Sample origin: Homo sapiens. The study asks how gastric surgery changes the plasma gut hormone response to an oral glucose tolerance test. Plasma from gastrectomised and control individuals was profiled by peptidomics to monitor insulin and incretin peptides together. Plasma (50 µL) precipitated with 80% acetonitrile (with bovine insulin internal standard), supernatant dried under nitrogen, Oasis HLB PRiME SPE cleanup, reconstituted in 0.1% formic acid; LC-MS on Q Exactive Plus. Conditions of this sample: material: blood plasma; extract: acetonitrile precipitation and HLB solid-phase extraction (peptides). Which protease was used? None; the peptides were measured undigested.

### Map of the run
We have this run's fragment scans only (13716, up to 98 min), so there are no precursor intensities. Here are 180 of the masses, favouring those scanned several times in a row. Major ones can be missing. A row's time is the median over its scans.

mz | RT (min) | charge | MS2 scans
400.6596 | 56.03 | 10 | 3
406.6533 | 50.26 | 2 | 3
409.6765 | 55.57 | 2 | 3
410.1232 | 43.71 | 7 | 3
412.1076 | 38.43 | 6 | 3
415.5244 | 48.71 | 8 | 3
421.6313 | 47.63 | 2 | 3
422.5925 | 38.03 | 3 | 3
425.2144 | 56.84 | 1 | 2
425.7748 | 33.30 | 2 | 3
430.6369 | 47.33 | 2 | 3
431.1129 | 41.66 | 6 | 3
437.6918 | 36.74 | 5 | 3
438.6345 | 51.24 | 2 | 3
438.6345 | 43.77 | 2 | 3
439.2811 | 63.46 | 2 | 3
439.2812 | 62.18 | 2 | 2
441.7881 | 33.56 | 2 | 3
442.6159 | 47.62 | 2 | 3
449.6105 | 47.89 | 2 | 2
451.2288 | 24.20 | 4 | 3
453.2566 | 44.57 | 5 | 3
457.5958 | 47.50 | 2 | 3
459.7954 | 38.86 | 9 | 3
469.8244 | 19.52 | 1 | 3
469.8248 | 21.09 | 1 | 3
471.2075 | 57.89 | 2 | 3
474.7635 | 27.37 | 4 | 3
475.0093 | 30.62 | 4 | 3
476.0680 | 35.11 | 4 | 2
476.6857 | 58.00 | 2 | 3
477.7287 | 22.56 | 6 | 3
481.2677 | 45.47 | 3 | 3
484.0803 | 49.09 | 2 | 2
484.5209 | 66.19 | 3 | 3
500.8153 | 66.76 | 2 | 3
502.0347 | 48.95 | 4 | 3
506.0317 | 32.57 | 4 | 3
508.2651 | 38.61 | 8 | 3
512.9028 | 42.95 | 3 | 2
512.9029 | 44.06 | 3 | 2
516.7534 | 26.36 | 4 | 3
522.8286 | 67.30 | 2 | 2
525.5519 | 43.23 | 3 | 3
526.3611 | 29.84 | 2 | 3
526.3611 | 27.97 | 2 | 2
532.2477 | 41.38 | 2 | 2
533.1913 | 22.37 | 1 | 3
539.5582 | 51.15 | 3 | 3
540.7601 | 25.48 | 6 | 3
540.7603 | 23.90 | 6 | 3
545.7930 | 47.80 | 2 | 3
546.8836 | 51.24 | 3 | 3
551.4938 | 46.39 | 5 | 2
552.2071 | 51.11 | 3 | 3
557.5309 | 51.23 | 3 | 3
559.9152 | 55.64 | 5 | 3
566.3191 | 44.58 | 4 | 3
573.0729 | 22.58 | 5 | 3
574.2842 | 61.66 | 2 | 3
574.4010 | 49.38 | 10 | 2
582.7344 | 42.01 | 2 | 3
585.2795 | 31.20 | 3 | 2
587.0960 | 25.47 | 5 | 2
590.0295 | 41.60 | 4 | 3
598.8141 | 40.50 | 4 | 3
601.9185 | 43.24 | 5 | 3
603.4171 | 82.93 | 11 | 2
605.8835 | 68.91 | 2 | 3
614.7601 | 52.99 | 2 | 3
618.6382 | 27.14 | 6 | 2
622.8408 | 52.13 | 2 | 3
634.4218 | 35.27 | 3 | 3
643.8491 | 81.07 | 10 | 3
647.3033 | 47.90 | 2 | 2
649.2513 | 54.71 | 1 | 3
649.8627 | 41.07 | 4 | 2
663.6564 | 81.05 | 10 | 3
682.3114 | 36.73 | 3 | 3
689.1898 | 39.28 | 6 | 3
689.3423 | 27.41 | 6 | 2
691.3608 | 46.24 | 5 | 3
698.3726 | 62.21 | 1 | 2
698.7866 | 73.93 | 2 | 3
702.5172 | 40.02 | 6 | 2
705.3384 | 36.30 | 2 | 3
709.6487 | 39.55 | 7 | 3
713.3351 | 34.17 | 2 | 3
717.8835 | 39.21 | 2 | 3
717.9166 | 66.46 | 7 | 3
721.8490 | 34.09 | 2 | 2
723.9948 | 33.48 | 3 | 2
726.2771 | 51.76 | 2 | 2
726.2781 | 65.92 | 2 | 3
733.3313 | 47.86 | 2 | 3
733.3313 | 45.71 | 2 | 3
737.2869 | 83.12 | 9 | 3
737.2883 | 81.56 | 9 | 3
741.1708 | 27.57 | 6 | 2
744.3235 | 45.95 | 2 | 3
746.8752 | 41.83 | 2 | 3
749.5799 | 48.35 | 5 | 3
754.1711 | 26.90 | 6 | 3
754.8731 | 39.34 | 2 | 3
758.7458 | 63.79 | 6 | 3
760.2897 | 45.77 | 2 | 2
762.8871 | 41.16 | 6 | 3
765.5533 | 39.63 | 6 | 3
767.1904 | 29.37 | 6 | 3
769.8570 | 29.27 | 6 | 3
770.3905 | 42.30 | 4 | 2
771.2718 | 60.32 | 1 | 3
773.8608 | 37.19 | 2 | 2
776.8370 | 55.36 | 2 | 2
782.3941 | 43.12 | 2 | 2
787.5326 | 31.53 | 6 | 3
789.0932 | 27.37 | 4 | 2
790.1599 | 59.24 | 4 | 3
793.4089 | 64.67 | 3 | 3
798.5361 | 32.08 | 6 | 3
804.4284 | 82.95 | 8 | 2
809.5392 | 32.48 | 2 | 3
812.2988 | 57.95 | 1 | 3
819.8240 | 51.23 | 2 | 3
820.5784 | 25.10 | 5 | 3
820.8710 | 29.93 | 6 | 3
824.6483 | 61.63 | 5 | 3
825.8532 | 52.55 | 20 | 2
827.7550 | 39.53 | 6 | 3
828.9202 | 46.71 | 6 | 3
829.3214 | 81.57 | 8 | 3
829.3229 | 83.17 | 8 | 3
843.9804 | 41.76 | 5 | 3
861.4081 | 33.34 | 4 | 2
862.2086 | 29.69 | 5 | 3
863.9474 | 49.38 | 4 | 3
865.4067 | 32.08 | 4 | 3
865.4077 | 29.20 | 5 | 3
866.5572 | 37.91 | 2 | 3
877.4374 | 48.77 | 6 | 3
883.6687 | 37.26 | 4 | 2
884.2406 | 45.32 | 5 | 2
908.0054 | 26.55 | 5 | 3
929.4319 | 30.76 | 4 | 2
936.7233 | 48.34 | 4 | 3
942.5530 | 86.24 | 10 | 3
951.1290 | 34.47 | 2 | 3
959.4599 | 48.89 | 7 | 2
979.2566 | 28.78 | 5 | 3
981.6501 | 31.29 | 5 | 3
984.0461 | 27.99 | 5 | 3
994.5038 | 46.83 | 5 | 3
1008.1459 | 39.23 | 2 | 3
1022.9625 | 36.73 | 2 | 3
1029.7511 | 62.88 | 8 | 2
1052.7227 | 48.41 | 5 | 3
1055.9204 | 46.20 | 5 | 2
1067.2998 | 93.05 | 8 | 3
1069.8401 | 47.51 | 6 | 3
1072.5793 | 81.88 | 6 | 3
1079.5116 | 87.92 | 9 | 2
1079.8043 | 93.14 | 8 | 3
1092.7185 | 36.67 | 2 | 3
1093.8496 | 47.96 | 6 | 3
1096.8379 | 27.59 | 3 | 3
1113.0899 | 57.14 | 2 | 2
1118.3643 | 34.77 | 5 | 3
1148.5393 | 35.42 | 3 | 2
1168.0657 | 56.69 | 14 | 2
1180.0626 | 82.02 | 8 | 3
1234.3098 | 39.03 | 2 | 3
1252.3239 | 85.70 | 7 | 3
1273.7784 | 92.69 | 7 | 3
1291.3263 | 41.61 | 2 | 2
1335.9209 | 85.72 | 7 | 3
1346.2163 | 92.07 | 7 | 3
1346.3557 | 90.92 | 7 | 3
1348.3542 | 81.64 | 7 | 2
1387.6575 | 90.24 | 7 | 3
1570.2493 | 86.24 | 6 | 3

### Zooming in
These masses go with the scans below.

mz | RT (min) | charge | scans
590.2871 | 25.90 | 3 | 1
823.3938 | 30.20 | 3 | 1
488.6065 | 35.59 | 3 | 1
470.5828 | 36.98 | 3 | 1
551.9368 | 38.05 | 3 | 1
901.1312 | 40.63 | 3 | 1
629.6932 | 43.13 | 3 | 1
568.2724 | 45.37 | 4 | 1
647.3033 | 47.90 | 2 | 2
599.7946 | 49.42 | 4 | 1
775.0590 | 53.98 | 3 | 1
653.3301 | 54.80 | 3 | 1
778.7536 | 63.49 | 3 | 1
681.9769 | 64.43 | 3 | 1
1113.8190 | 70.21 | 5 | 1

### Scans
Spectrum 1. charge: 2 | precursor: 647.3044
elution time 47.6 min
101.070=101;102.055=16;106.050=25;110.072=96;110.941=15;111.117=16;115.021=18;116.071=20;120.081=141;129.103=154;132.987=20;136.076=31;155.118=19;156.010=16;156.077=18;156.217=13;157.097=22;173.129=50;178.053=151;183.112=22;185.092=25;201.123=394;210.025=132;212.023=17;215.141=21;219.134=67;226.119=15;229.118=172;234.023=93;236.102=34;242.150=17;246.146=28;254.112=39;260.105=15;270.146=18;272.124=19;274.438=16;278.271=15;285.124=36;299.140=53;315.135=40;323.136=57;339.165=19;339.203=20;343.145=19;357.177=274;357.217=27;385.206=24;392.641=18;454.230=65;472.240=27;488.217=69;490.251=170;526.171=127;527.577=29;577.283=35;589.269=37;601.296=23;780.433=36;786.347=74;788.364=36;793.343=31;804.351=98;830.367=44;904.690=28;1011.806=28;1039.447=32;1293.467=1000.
Identified fragments:
| m/z | ion |
|---|---|
| 106.050 | y1 |
| 219.134 | y2 |
| 490.251 | y5 |
| 577.283 | y6 |
| 229.118 | b2 |
| 357.177 | b3 |
| 488.217 | b4 |
| 589.269 | b5 |
| 804.351 | b7 |
| 472.240 | y5-18 |
| 339.165 | b3-18 |
| 786.347 | b7-18 |
| 201.123 | a2 |
| 254.112 | internal SPS-18 |
| 272.124 | internal SPS |
| 385.206 | internal PSSL |
| 101.070 | imm Q |
Peptide matches:
1. DIQMTQSPSSLS (confidence 0.99)

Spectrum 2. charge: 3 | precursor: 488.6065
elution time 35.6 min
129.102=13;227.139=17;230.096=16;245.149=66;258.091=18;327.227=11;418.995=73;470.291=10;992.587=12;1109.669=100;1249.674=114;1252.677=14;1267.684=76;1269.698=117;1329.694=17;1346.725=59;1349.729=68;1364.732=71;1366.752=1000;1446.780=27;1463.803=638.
Identified fragments:
| m/z | ion |
|---|---|
| 1109.669 | y9 |
| 1269.698 | y10 |
| 1366.752 | y11 |
| 1346.725 | b11 |
| 1252.677 | y10-17 |
| 1349.729 | y11-17 |
| 1329.694 | b11-17 |
| 1463.803 | prec |
| 230.096 | internal PC[Carbamidomethyl]-28 |
| 258.091 | internal PC[Carbamidomethyl] |
Peptide matches:
1. PPC[Carbamidomethyl]PGRIRHFKV (confidence 0.90)

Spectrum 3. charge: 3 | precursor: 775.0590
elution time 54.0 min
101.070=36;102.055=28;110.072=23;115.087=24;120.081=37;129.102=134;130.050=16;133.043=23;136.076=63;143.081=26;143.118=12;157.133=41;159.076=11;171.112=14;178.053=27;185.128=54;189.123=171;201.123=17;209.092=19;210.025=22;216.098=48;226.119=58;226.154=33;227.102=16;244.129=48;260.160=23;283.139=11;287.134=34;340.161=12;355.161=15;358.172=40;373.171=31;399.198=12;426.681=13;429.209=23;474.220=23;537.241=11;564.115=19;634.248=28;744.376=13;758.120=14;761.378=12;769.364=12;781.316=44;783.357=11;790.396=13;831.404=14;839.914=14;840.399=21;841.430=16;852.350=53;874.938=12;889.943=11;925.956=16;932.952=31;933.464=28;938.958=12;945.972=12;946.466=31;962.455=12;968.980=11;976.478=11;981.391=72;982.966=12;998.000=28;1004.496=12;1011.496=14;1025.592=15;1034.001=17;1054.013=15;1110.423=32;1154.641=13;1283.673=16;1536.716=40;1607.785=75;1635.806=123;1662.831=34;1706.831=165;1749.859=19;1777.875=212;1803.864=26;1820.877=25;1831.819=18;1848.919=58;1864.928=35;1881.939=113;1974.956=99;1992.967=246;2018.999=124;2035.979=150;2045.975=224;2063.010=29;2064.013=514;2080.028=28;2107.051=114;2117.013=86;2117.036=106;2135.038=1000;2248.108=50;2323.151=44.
Identified fragments:
| m/z | ion |
|---|---|
| 189.123 | y2 |
| 260.160 | y3 |
| 2080.028 | y20 |
| 244.129 | b2 |
| 373.171 | b3 |
| 474.220 | b4 |
| 634.248 | b5 |
| 781.316 | b6 |
| 852.350 | b7 |
| 426.681 | b7^2+ |
| 981.391 | b8 |
| 1110.423 | b9 |
| 1536.716 | b13 |
| 1635.806 | b14 |
| 1706.831 | b15 |
| 1777.875 | b16 |
| 1864.928 | b17 |
| 932.952 | b17^2+ |
| 1992.967 | b18 |
| 2064.013 | b19 |
| 2135.038 | b20 |
| 2248.108 | b21 |
| 171.112 | y2-18 |
| 2063.010 | y20-17 |
| 226.119 | b2-18 |
| 227.102 | b2-17 |
| 355.161 | b3-18 |
| 1974.956 | b18-18 |
| 2045.975 | b19-18 |
| 2117.036 | b20-18 |
| 2107.051 | a20 |
| 2323.151 | prec |
| 115.087 | internal AA-28 |
| 143.081 | internal AA |
| 157.133 | internal AL-28 |
| 159.076 | internal AS |
| 185.128 | internal AL |
| 216.098 | internal SQ |
| 287.134 | internal ASQ |
| 358.172 | internal AASQ |
| 101.070 | imm Q |
| 102.055 | imm E |
| 120.081 | imm F |
| 133.043 | imm C(cam) |
Peptide matches:
1. DKETC[Carbamidomethyl]FAEEGKKLVAASQAALG (confidence 0.99)

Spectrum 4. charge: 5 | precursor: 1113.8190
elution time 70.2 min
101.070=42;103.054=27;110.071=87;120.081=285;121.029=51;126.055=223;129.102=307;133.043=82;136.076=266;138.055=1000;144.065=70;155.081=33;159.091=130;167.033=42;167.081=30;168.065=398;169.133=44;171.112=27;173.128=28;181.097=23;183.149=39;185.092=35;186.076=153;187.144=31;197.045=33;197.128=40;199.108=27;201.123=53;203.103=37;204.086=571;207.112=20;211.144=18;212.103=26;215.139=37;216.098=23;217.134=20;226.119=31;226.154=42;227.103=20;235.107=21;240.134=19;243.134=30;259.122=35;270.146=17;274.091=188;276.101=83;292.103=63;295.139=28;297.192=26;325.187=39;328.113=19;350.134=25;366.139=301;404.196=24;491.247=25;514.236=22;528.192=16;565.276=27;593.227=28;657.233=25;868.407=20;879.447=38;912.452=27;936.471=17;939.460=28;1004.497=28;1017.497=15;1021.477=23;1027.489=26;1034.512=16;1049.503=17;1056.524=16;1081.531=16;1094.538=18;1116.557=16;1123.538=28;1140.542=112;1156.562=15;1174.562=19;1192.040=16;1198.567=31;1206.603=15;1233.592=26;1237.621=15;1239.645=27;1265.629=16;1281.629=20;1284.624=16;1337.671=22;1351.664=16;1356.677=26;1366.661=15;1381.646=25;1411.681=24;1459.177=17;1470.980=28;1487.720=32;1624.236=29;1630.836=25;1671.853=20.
Identified fragments: none made
Peptide matches: no reliable match

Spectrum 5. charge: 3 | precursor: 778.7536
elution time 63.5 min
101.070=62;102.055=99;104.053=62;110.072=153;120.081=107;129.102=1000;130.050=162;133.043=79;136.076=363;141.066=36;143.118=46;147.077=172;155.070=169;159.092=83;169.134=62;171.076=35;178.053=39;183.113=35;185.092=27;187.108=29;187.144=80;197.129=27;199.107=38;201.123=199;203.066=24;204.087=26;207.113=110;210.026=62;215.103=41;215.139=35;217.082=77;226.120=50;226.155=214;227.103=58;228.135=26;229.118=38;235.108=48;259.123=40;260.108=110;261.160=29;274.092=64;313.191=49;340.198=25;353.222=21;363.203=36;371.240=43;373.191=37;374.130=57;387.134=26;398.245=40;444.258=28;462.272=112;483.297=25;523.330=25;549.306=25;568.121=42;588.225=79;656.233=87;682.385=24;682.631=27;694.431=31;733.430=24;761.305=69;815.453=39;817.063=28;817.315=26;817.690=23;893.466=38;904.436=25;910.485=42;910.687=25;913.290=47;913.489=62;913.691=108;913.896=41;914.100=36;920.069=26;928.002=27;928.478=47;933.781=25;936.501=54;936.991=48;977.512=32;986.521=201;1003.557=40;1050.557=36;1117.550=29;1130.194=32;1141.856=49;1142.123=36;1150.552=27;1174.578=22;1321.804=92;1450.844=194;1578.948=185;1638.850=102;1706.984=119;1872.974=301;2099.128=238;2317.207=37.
Identified fragments:
| m/z | ion |
|---|---|
| 1050.557 | y20^2+ |
| 235.108 | b2 |
| 363.203 | b3 |
| 462.272 | b4 |
| 1872.974 | b18 |
| 936.991 | b18^2+ |
| 986.521 | b19^2+ |
| 444.258 | b4-18 |
| 928.002 | b18-18^2+ |
| 928.478 | b18-17^2+ |
| 977.512 | b19-18^2+ |
| 207.113 | a2 |
| 101.070 | imm Q |
| 102.055 | imm E |
| 120.081 | imm F |
| 136.076 | imm Y |
Peptide matches:
1. FSKVVEATGLGPPQYVAQVTSR (confidence 0.30)
2. another sequence or form (confidence 0.70)

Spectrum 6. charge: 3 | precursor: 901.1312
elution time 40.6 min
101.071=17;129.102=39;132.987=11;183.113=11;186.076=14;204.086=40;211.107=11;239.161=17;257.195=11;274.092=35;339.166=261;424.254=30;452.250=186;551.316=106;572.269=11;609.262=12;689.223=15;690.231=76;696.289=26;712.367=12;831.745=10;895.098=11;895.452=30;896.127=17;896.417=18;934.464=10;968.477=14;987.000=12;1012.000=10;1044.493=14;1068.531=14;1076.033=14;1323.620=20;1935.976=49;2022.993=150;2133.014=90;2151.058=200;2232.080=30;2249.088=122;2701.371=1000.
Identified fragments:
| m/z | ion |
|---|---|
| 551.316 | y4 |
| 257.195 | b2 |
| 129.102 | b2^2+ |
| 2151.058 | b19 |
| 1076.033 | b19^2+ |
| 895.452 | prec-17^3+ |
| 2701.371 | prec |
| 101.071 | imm Q |
Peptide matches:
1. KKKGSPYGSAEAQKTDC[Carbamidomethyl]WKQIKY (confidence 0.60)
2. another sequence or form (confidence 0.40)

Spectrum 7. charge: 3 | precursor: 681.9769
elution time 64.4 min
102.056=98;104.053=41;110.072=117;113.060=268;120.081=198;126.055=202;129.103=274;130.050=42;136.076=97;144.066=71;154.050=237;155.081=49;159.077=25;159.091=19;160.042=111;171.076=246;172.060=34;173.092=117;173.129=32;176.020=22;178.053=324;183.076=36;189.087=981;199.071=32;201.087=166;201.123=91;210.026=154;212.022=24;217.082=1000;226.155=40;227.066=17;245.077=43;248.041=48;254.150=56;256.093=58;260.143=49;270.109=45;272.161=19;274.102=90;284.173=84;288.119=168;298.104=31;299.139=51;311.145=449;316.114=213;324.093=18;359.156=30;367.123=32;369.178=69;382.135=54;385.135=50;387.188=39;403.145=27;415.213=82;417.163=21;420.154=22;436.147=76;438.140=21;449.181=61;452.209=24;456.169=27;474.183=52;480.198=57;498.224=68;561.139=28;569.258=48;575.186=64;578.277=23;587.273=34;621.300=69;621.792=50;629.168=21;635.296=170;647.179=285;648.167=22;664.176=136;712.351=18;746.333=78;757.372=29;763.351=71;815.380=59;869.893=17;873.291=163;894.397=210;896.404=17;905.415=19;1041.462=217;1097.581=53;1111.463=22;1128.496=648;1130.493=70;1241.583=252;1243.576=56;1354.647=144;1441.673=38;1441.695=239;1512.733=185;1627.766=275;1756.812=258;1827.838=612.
Identified fragments:
| m/z | ion |
|---|---|
| 284.173 | y2 |
| 415.213 | y3 |
| 578.277 | y4 |
| 635.296 | y5 |
| 763.351 | y6 |
| 894.397 | y7 |
| 1041.462 | y8 |
| 1128.496 | y9 |
| 1241.583 | y10 |
| 621.300 | y10^2+ |
| 1354.647 | y11 |
| 1441.695 | y12 |
| 1512.733 | y13 |
| 1627.766 | y14 |
| 1756.812 | y15 |
| 1827.838 | y16 |
| 217.082 | b2 |
| 288.119 | b3 |
| 417.163 | b4 |
| 746.333 | y6-17 |
| 1111.463 | y9-17 |
| 712.351 | y12-18^2+ |
| 869.893 | y15-18^2+ |
| 905.415 | y16-18^2+ |
| 199.071 | b2-18 |
| 270.109 | b3-18 |
| 189.087 | a2 |
| 159.077 | internal AS |
| 173.092 | internal EA-28 |
| 173.129 | internal SL-28 |
| 183.076 | internal EA-18 |
| 201.087 | internal EA |
| 201.123 | internal SL |
| 227.066 | internal ED-18 |
| 245.077 | internal ED |
| 254.150 | internal ASL-18 |
| 256.093 | internal DAS-18 |
| 260.143 | internal MK |
| 272.161 | internal ASL |
| 274.102 | internal DAS |
| 298.104 | internal AED-18 |
| 316.114 | internal AED |
| 387.188 | internal DASL |
| 403.145 | internal EDAS |
| 102.056 | imm E |
| 104.053 | imm M |
| 110.072 | imm H |
| 120.081 | imm F |
| 136.076 | imm Y |
Peptide matches:
1. SEAEDASLLSFMQGYMKH (confidence 0.99)

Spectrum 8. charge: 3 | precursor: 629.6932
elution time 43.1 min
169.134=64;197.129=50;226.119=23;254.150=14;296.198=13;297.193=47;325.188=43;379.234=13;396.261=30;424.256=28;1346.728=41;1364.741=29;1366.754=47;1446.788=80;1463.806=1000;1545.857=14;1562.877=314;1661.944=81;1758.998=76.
Identified fragments:
| m/z | ion |
|---|---|
| 197.129 | y3^2+ |
| 1366.754 | y11 |
| 1463.806 | y12 |
| 1562.877 | y13 |
| 1661.944 | y14 |
| 1758.998 | y15 |
| 226.119 | b3 |
| 325.188 | b4 |
| 424.256 | b5 |
| 1446.788 | y12-17 |
| 1545.857 | y13-17 |
| 297.193 | a4 |
| 396.261 | a5 |
| 254.150 | internal GPV |
| 296.198 | internal PVV |
Peptide matches:
1. AGPVVPPC[Carbamidomethyl]PGRIRHFKV (confidence 0.90)

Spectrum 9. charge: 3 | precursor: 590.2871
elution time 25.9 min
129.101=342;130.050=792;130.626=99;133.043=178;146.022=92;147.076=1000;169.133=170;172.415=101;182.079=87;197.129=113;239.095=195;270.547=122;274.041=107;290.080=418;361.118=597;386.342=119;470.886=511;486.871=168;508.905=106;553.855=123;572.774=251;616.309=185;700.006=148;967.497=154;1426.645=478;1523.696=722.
Identified fragments:
| m/z | ion |
|---|---|
| 147.076 | y1 |
| 290.080 | b2 |
| 361.118 | b3 |
| 572.774 | b10^2+ |
| 1426.645 | b13 |
| 1523.696 | b14 |
| 130.050 | y1-17 |
| 133.043 | a1 |
| 169.133 | internal PV-28 |
| 197.129 | internal PV |
Peptide matches:
1. C[Carbamidomethyl]EAVC[Carbamidomethyl]GKPKNPANPVQ (confidence 0.90)

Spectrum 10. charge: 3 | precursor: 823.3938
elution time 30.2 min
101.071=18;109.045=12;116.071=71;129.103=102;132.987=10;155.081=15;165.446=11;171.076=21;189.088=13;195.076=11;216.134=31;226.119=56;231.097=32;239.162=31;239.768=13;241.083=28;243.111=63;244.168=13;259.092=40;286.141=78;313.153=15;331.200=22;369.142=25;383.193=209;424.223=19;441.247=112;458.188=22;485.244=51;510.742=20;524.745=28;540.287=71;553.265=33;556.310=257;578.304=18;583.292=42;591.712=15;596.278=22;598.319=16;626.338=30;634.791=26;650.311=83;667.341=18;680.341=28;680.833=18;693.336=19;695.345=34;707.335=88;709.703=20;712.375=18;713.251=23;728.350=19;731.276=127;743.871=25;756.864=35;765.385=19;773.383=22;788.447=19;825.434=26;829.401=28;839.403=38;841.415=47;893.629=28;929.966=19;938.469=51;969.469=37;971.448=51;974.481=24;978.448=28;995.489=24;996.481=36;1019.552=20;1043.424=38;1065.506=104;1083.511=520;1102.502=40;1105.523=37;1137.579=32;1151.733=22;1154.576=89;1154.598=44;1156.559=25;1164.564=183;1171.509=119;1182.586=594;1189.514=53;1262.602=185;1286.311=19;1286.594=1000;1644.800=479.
Identified fragments:
| m/z | ion |
|---|---|
| 116.071 | y1 |
| 244.168 | y2 |
| 331.200 | y3 |
| 556.310 | y5 |
| 728.350 | y7 |
| 829.401 | y8 |
| 1102.502 | y11 |
| 1189.514 | y12 |
| 1286.594 | y13 |
| 693.336 | y14^2+ |
| 1105.523 | y22^2+ |
| 259.092 | b2 |
| 458.188 | b5 |
| 841.415 | b8 |
| 969.469 | b9 |
| 485.244 | b9^2+ |
| 1083.511 | b10 |
| 1182.586 | b11 |
| 441.247 | y4-18 |
| 1171.509 | y12-18 |
| 634.791 | y13-18^2+ |
| 241.083 | b2-18 |
| 369.142 | b4-18 |
| 596.278 | b6-18 |
| 695.345 | b7-18 |
| 1065.506 | b10-18 |
| 1164.564 | b11-18 |
| 583.292 | b11-17^2+ |
| 1262.602 | b12-17 |
| 231.097 | a2 |
| 1154.598 | a11 |
| 216.134 | internal SK |
| 226.119 | internal PQ |
| 243.111 | internal QN |
| 313.153 | internal PQS |
| 101.071 | imm Q |
Peptide matches:
1. EEAGARVQQNVPSGTDTGDPQSKP (confidence 0.99)

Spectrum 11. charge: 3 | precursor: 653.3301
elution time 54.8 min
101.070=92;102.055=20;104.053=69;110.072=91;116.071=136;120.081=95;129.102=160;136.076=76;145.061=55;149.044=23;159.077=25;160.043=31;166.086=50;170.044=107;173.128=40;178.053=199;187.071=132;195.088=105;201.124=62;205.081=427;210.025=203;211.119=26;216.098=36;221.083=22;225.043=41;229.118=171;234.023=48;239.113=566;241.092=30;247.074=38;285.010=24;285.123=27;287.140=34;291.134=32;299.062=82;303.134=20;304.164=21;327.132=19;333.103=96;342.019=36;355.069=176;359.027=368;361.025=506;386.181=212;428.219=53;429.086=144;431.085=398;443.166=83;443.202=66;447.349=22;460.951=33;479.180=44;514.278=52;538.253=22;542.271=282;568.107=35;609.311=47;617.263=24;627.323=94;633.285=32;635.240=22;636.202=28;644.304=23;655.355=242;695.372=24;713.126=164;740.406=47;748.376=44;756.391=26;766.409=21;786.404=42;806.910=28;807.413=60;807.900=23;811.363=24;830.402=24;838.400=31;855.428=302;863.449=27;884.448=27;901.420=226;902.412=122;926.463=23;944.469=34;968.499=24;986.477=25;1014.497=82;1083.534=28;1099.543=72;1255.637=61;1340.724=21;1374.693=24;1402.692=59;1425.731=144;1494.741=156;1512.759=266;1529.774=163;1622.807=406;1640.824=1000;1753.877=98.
Identified fragments:
| m/z | ion |
|---|---|
| 205.081 | y2 |
| 944.469 | y9 |
| 239.113 | b2 |
| 386.181 | b3 |
| 443.202 | b4 |
| 542.271 | b5 |
| 655.355 | b6 |
| 901.420 | b8 |
| 1014.497 | b9 |
| 1425.731 | b13 |
| 1512.759 | b14 |
| 1640.824 | b15 |
| 187.071 | y2-18 |
| 830.402 | y8-17 |
| 926.463 | y9-18 |
| 1494.741 | b14-18 |
| 748.376 | b14-17^2+ |
| 1622.807 | b15-18 |
| 211.119 | a2 |
| 514.278 | a5 |
| 159.077 | internal SA |
| 201.124 | internal DL-28 |
| 216.098 | internal SQ |
| 229.118 | internal DL |
| 247.074 | internal MD |
| 304.164 | internal FGV |
| 627.323 | internal PRSASQ |
| 101.070 | imm Q |
| 104.053 | imm M |
| 110.072 | imm H |
| 120.081 | imm F |
Peptide matches:
1. THFGVLMDLPRSASQLDA (confidence 0.99)

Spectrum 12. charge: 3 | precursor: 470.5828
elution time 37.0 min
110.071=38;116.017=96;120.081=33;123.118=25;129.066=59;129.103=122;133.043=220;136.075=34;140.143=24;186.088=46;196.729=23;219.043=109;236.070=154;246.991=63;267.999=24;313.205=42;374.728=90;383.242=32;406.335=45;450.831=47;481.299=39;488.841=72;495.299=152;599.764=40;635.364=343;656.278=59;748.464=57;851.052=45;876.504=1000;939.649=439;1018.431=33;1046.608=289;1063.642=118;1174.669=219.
Identified fragments:
| m/z | ion |
|---|---|
| 236.070 | y2 |
| 635.364 | b5 |
| 374.728 | b6^2+ |
| 876.504 | b7 |
| 495.299 | b8^2+ |
| 1046.608 | b9 |
| 1174.669 | b10 |
| 186.088 | internal GQ |
| 110.071 | imm H |
| 133.043 | imm C(cam) |
Peptide matches:
1. REIVHIQIGQC[Carbamidomethyl]G (confidence 0.99)

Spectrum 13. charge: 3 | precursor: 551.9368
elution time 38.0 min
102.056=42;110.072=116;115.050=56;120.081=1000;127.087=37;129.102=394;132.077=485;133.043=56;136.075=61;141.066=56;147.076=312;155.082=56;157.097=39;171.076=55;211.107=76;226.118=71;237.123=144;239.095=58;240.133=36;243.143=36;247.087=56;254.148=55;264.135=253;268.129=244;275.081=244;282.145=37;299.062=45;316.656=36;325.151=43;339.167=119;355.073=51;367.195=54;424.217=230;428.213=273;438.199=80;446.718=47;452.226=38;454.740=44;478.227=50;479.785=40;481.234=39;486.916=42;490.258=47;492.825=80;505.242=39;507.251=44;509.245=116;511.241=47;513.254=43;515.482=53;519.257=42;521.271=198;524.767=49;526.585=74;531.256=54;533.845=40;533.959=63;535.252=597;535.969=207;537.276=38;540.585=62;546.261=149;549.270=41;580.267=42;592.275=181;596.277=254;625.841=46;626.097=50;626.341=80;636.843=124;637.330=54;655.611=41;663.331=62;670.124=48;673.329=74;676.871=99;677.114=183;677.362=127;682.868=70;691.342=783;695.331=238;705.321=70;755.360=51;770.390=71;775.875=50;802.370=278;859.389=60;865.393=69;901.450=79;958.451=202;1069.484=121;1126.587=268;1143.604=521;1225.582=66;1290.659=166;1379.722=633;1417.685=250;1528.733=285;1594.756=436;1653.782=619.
Identified fragments:
| m/z | ion |
|---|---|
| 237.123 | y2 |
| 240.133 | y4^2+ |
| 755.360 | y6 |
| 446.718 | y7^2+ |
| 524.767 | y8^2+ |
| 1379.722 | y11 |
| 770.390 | y12^2+ |
| 275.081 | b2 |
| 1417.685 | b11 |
| 438.199 | y7-17^2+ |
| 1143.604 | y9-18 |
| 247.087 | a2 |
| 546.261 | prec-17^3+ |
| 519.257 | internal FENK |
| 102.056 | imm E |
| 110.072 | imm H |
| 120.081 | imm F |
| 133.043 | imm C(cam) |
Peptide matches:
1. NC[Carbamidomethyl]FAIRHFENKFA (confidence 0.90)

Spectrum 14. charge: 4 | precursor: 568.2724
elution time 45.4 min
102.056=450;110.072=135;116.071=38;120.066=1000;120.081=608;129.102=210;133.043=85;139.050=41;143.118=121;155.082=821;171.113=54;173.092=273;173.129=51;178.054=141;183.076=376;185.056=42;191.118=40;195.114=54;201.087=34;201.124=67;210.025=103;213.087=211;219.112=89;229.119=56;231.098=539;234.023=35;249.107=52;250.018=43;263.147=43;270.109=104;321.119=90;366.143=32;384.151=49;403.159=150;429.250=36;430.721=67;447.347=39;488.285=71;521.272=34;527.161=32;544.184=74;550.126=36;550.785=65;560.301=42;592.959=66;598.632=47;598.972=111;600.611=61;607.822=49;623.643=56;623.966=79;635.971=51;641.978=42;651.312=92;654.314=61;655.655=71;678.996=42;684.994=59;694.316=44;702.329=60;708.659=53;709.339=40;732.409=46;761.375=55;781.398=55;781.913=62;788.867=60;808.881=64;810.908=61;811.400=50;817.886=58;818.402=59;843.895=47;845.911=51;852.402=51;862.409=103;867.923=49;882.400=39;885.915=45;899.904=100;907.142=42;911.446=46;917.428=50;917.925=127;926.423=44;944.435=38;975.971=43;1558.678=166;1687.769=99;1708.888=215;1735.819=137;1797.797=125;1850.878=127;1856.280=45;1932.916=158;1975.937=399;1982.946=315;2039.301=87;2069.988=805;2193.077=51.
Identified fragments:
| m/z | ion |
|---|---|
| 120.066 | y1 |
| 249.107 | y2 |
| 781.398 | y13^2+ |
| 521.272 | y13^3+ |
| 1708.888 | y14 |
| 623.643 | y15^3+ |
| 1982.946 | y16 |
| 2069.988 | y17 |
| 201.087 | b2 |
| 788.867 | b13^2+ |
| 926.423 | b15^2+ |
| 231.098 | y2-18 |
| 1850.878 | y15-18 |
| 183.076 | b2-18 |
| 270.109 | b3-18 |
| 384.151 | b4-18 |
| 544.184 | b5-18 |
| 1558.678 | b13-18 |
| 1687.769 | b14-17 |
| 843.895 | b14-18^2+ |
| 917.428 | b15-18^2+ |
| 917.925 | b15-17^2+ |
| 102.056 | a1 |
| 173.092 | a2 |
| 143.118 | internal AV-28 |
| 171.113 | internal AV |
| 191.118 | internal FA-28 |
| 201.124 | internal VE-28 |
| 219.112 | internal FA |
| 229.119 | internal VE |
| 110.072 | imm H |
| 120.081 | imm F |
| 133.043 | imm C(cam) |
Peptide matches:
1. EASNC[Carbamidomethyl]FAIRHFENKFAVET (confidence 0.99)

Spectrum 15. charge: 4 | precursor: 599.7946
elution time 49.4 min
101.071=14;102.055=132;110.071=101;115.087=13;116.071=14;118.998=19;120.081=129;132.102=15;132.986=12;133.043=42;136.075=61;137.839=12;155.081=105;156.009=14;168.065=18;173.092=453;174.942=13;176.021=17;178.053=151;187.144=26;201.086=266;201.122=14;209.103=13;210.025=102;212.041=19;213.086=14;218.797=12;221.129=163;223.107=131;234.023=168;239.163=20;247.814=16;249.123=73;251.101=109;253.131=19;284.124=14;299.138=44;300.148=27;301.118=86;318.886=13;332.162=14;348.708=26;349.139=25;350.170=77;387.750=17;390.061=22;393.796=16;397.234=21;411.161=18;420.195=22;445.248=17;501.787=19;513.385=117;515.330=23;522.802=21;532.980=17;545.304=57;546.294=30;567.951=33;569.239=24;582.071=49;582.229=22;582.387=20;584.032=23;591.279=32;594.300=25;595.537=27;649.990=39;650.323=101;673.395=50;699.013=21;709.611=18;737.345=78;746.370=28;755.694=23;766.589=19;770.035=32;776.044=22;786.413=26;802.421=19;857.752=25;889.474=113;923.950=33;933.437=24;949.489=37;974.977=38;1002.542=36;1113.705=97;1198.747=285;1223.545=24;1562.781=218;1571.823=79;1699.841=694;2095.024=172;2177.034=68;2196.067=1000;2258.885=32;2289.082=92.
Identified fragments:
| m/z | ion |
|---|---|
| 132.102 | y1 |
| 545.304 | y4 |
| 673.395 | y5 |
| 889.474 | y7 |
| 1002.542 | y8 |
| 501.787 | y8^2+ |
| 746.370 | y12^2+ |
| 1562.781 | y13 |
| 1699.841 | y14 |
| 923.950 | y15^2+ |
| 649.990 | y16^3+ |
| 2095.024 | y17 |
| 699.013 | y17^3+ |
| 2196.067 | y18 |
| 201.086 | b2 |
| 755.694 | b19^3+ |
| 284.124 | b3-18 |
| 173.092 | a2 |
| 595.537 | prec-17^4+ |
| 201.122 | internal LS |
| 209.103 | internal HA |
| 221.129 | internal TF-28 |
| 249.123 | internal TF |
| 332.162 | internal TFT-18 |
| 350.170 | internal TFT |
| 101.071 | imm Q |
| 102.055 | imm E |
| 110.071 | imm H |
| 120.081 | imm F |
| 133.043 | imm C(cam) |
Peptide matches:
1. AETFTFHADIC[Carbamidomethyl]TLSEKERQI (confidence 0.99)

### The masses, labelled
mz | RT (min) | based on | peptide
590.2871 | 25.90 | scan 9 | C[Carbamidomethyl]EAVC[Carbamidomethyl]GKPKNPANPVQ
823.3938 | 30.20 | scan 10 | EEAGARVQQNVPSGTDTGDPQSKP
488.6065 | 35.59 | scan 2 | PPC[Carbamidomethyl]PGRIRHFKV
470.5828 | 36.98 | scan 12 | REIVHIQIGQC[Carbamidomethyl]G
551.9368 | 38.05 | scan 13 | NC[Carbamidomethyl]FAIRHFENKFA
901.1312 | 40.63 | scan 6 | KKKGSPYGSAEAQKTDC[Carbamidomethyl]WKQIKY (uncertain)
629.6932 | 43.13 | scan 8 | AGPVVPPC[Carbamidomethyl]PGRIRHFKV
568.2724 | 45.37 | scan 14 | EASNC[Carbamidomethyl]FAIRHFENKFAVET
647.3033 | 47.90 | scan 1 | DIQMTQSPSSLS
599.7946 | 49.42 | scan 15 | AETFTFHADIC[Carbamidomethyl]TLSEKERQI
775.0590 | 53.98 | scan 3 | DKETC[Carbamidomethyl]FAEEGKKLVAASQAALG
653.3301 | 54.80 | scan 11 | THFGVLMDLPRSASQLDA
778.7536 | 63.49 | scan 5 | FSKVVEATGLGPPQYVAQVTSR (only a guess)
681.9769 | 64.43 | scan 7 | SEAEDASLLSFMQGYMKH
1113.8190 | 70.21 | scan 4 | unknown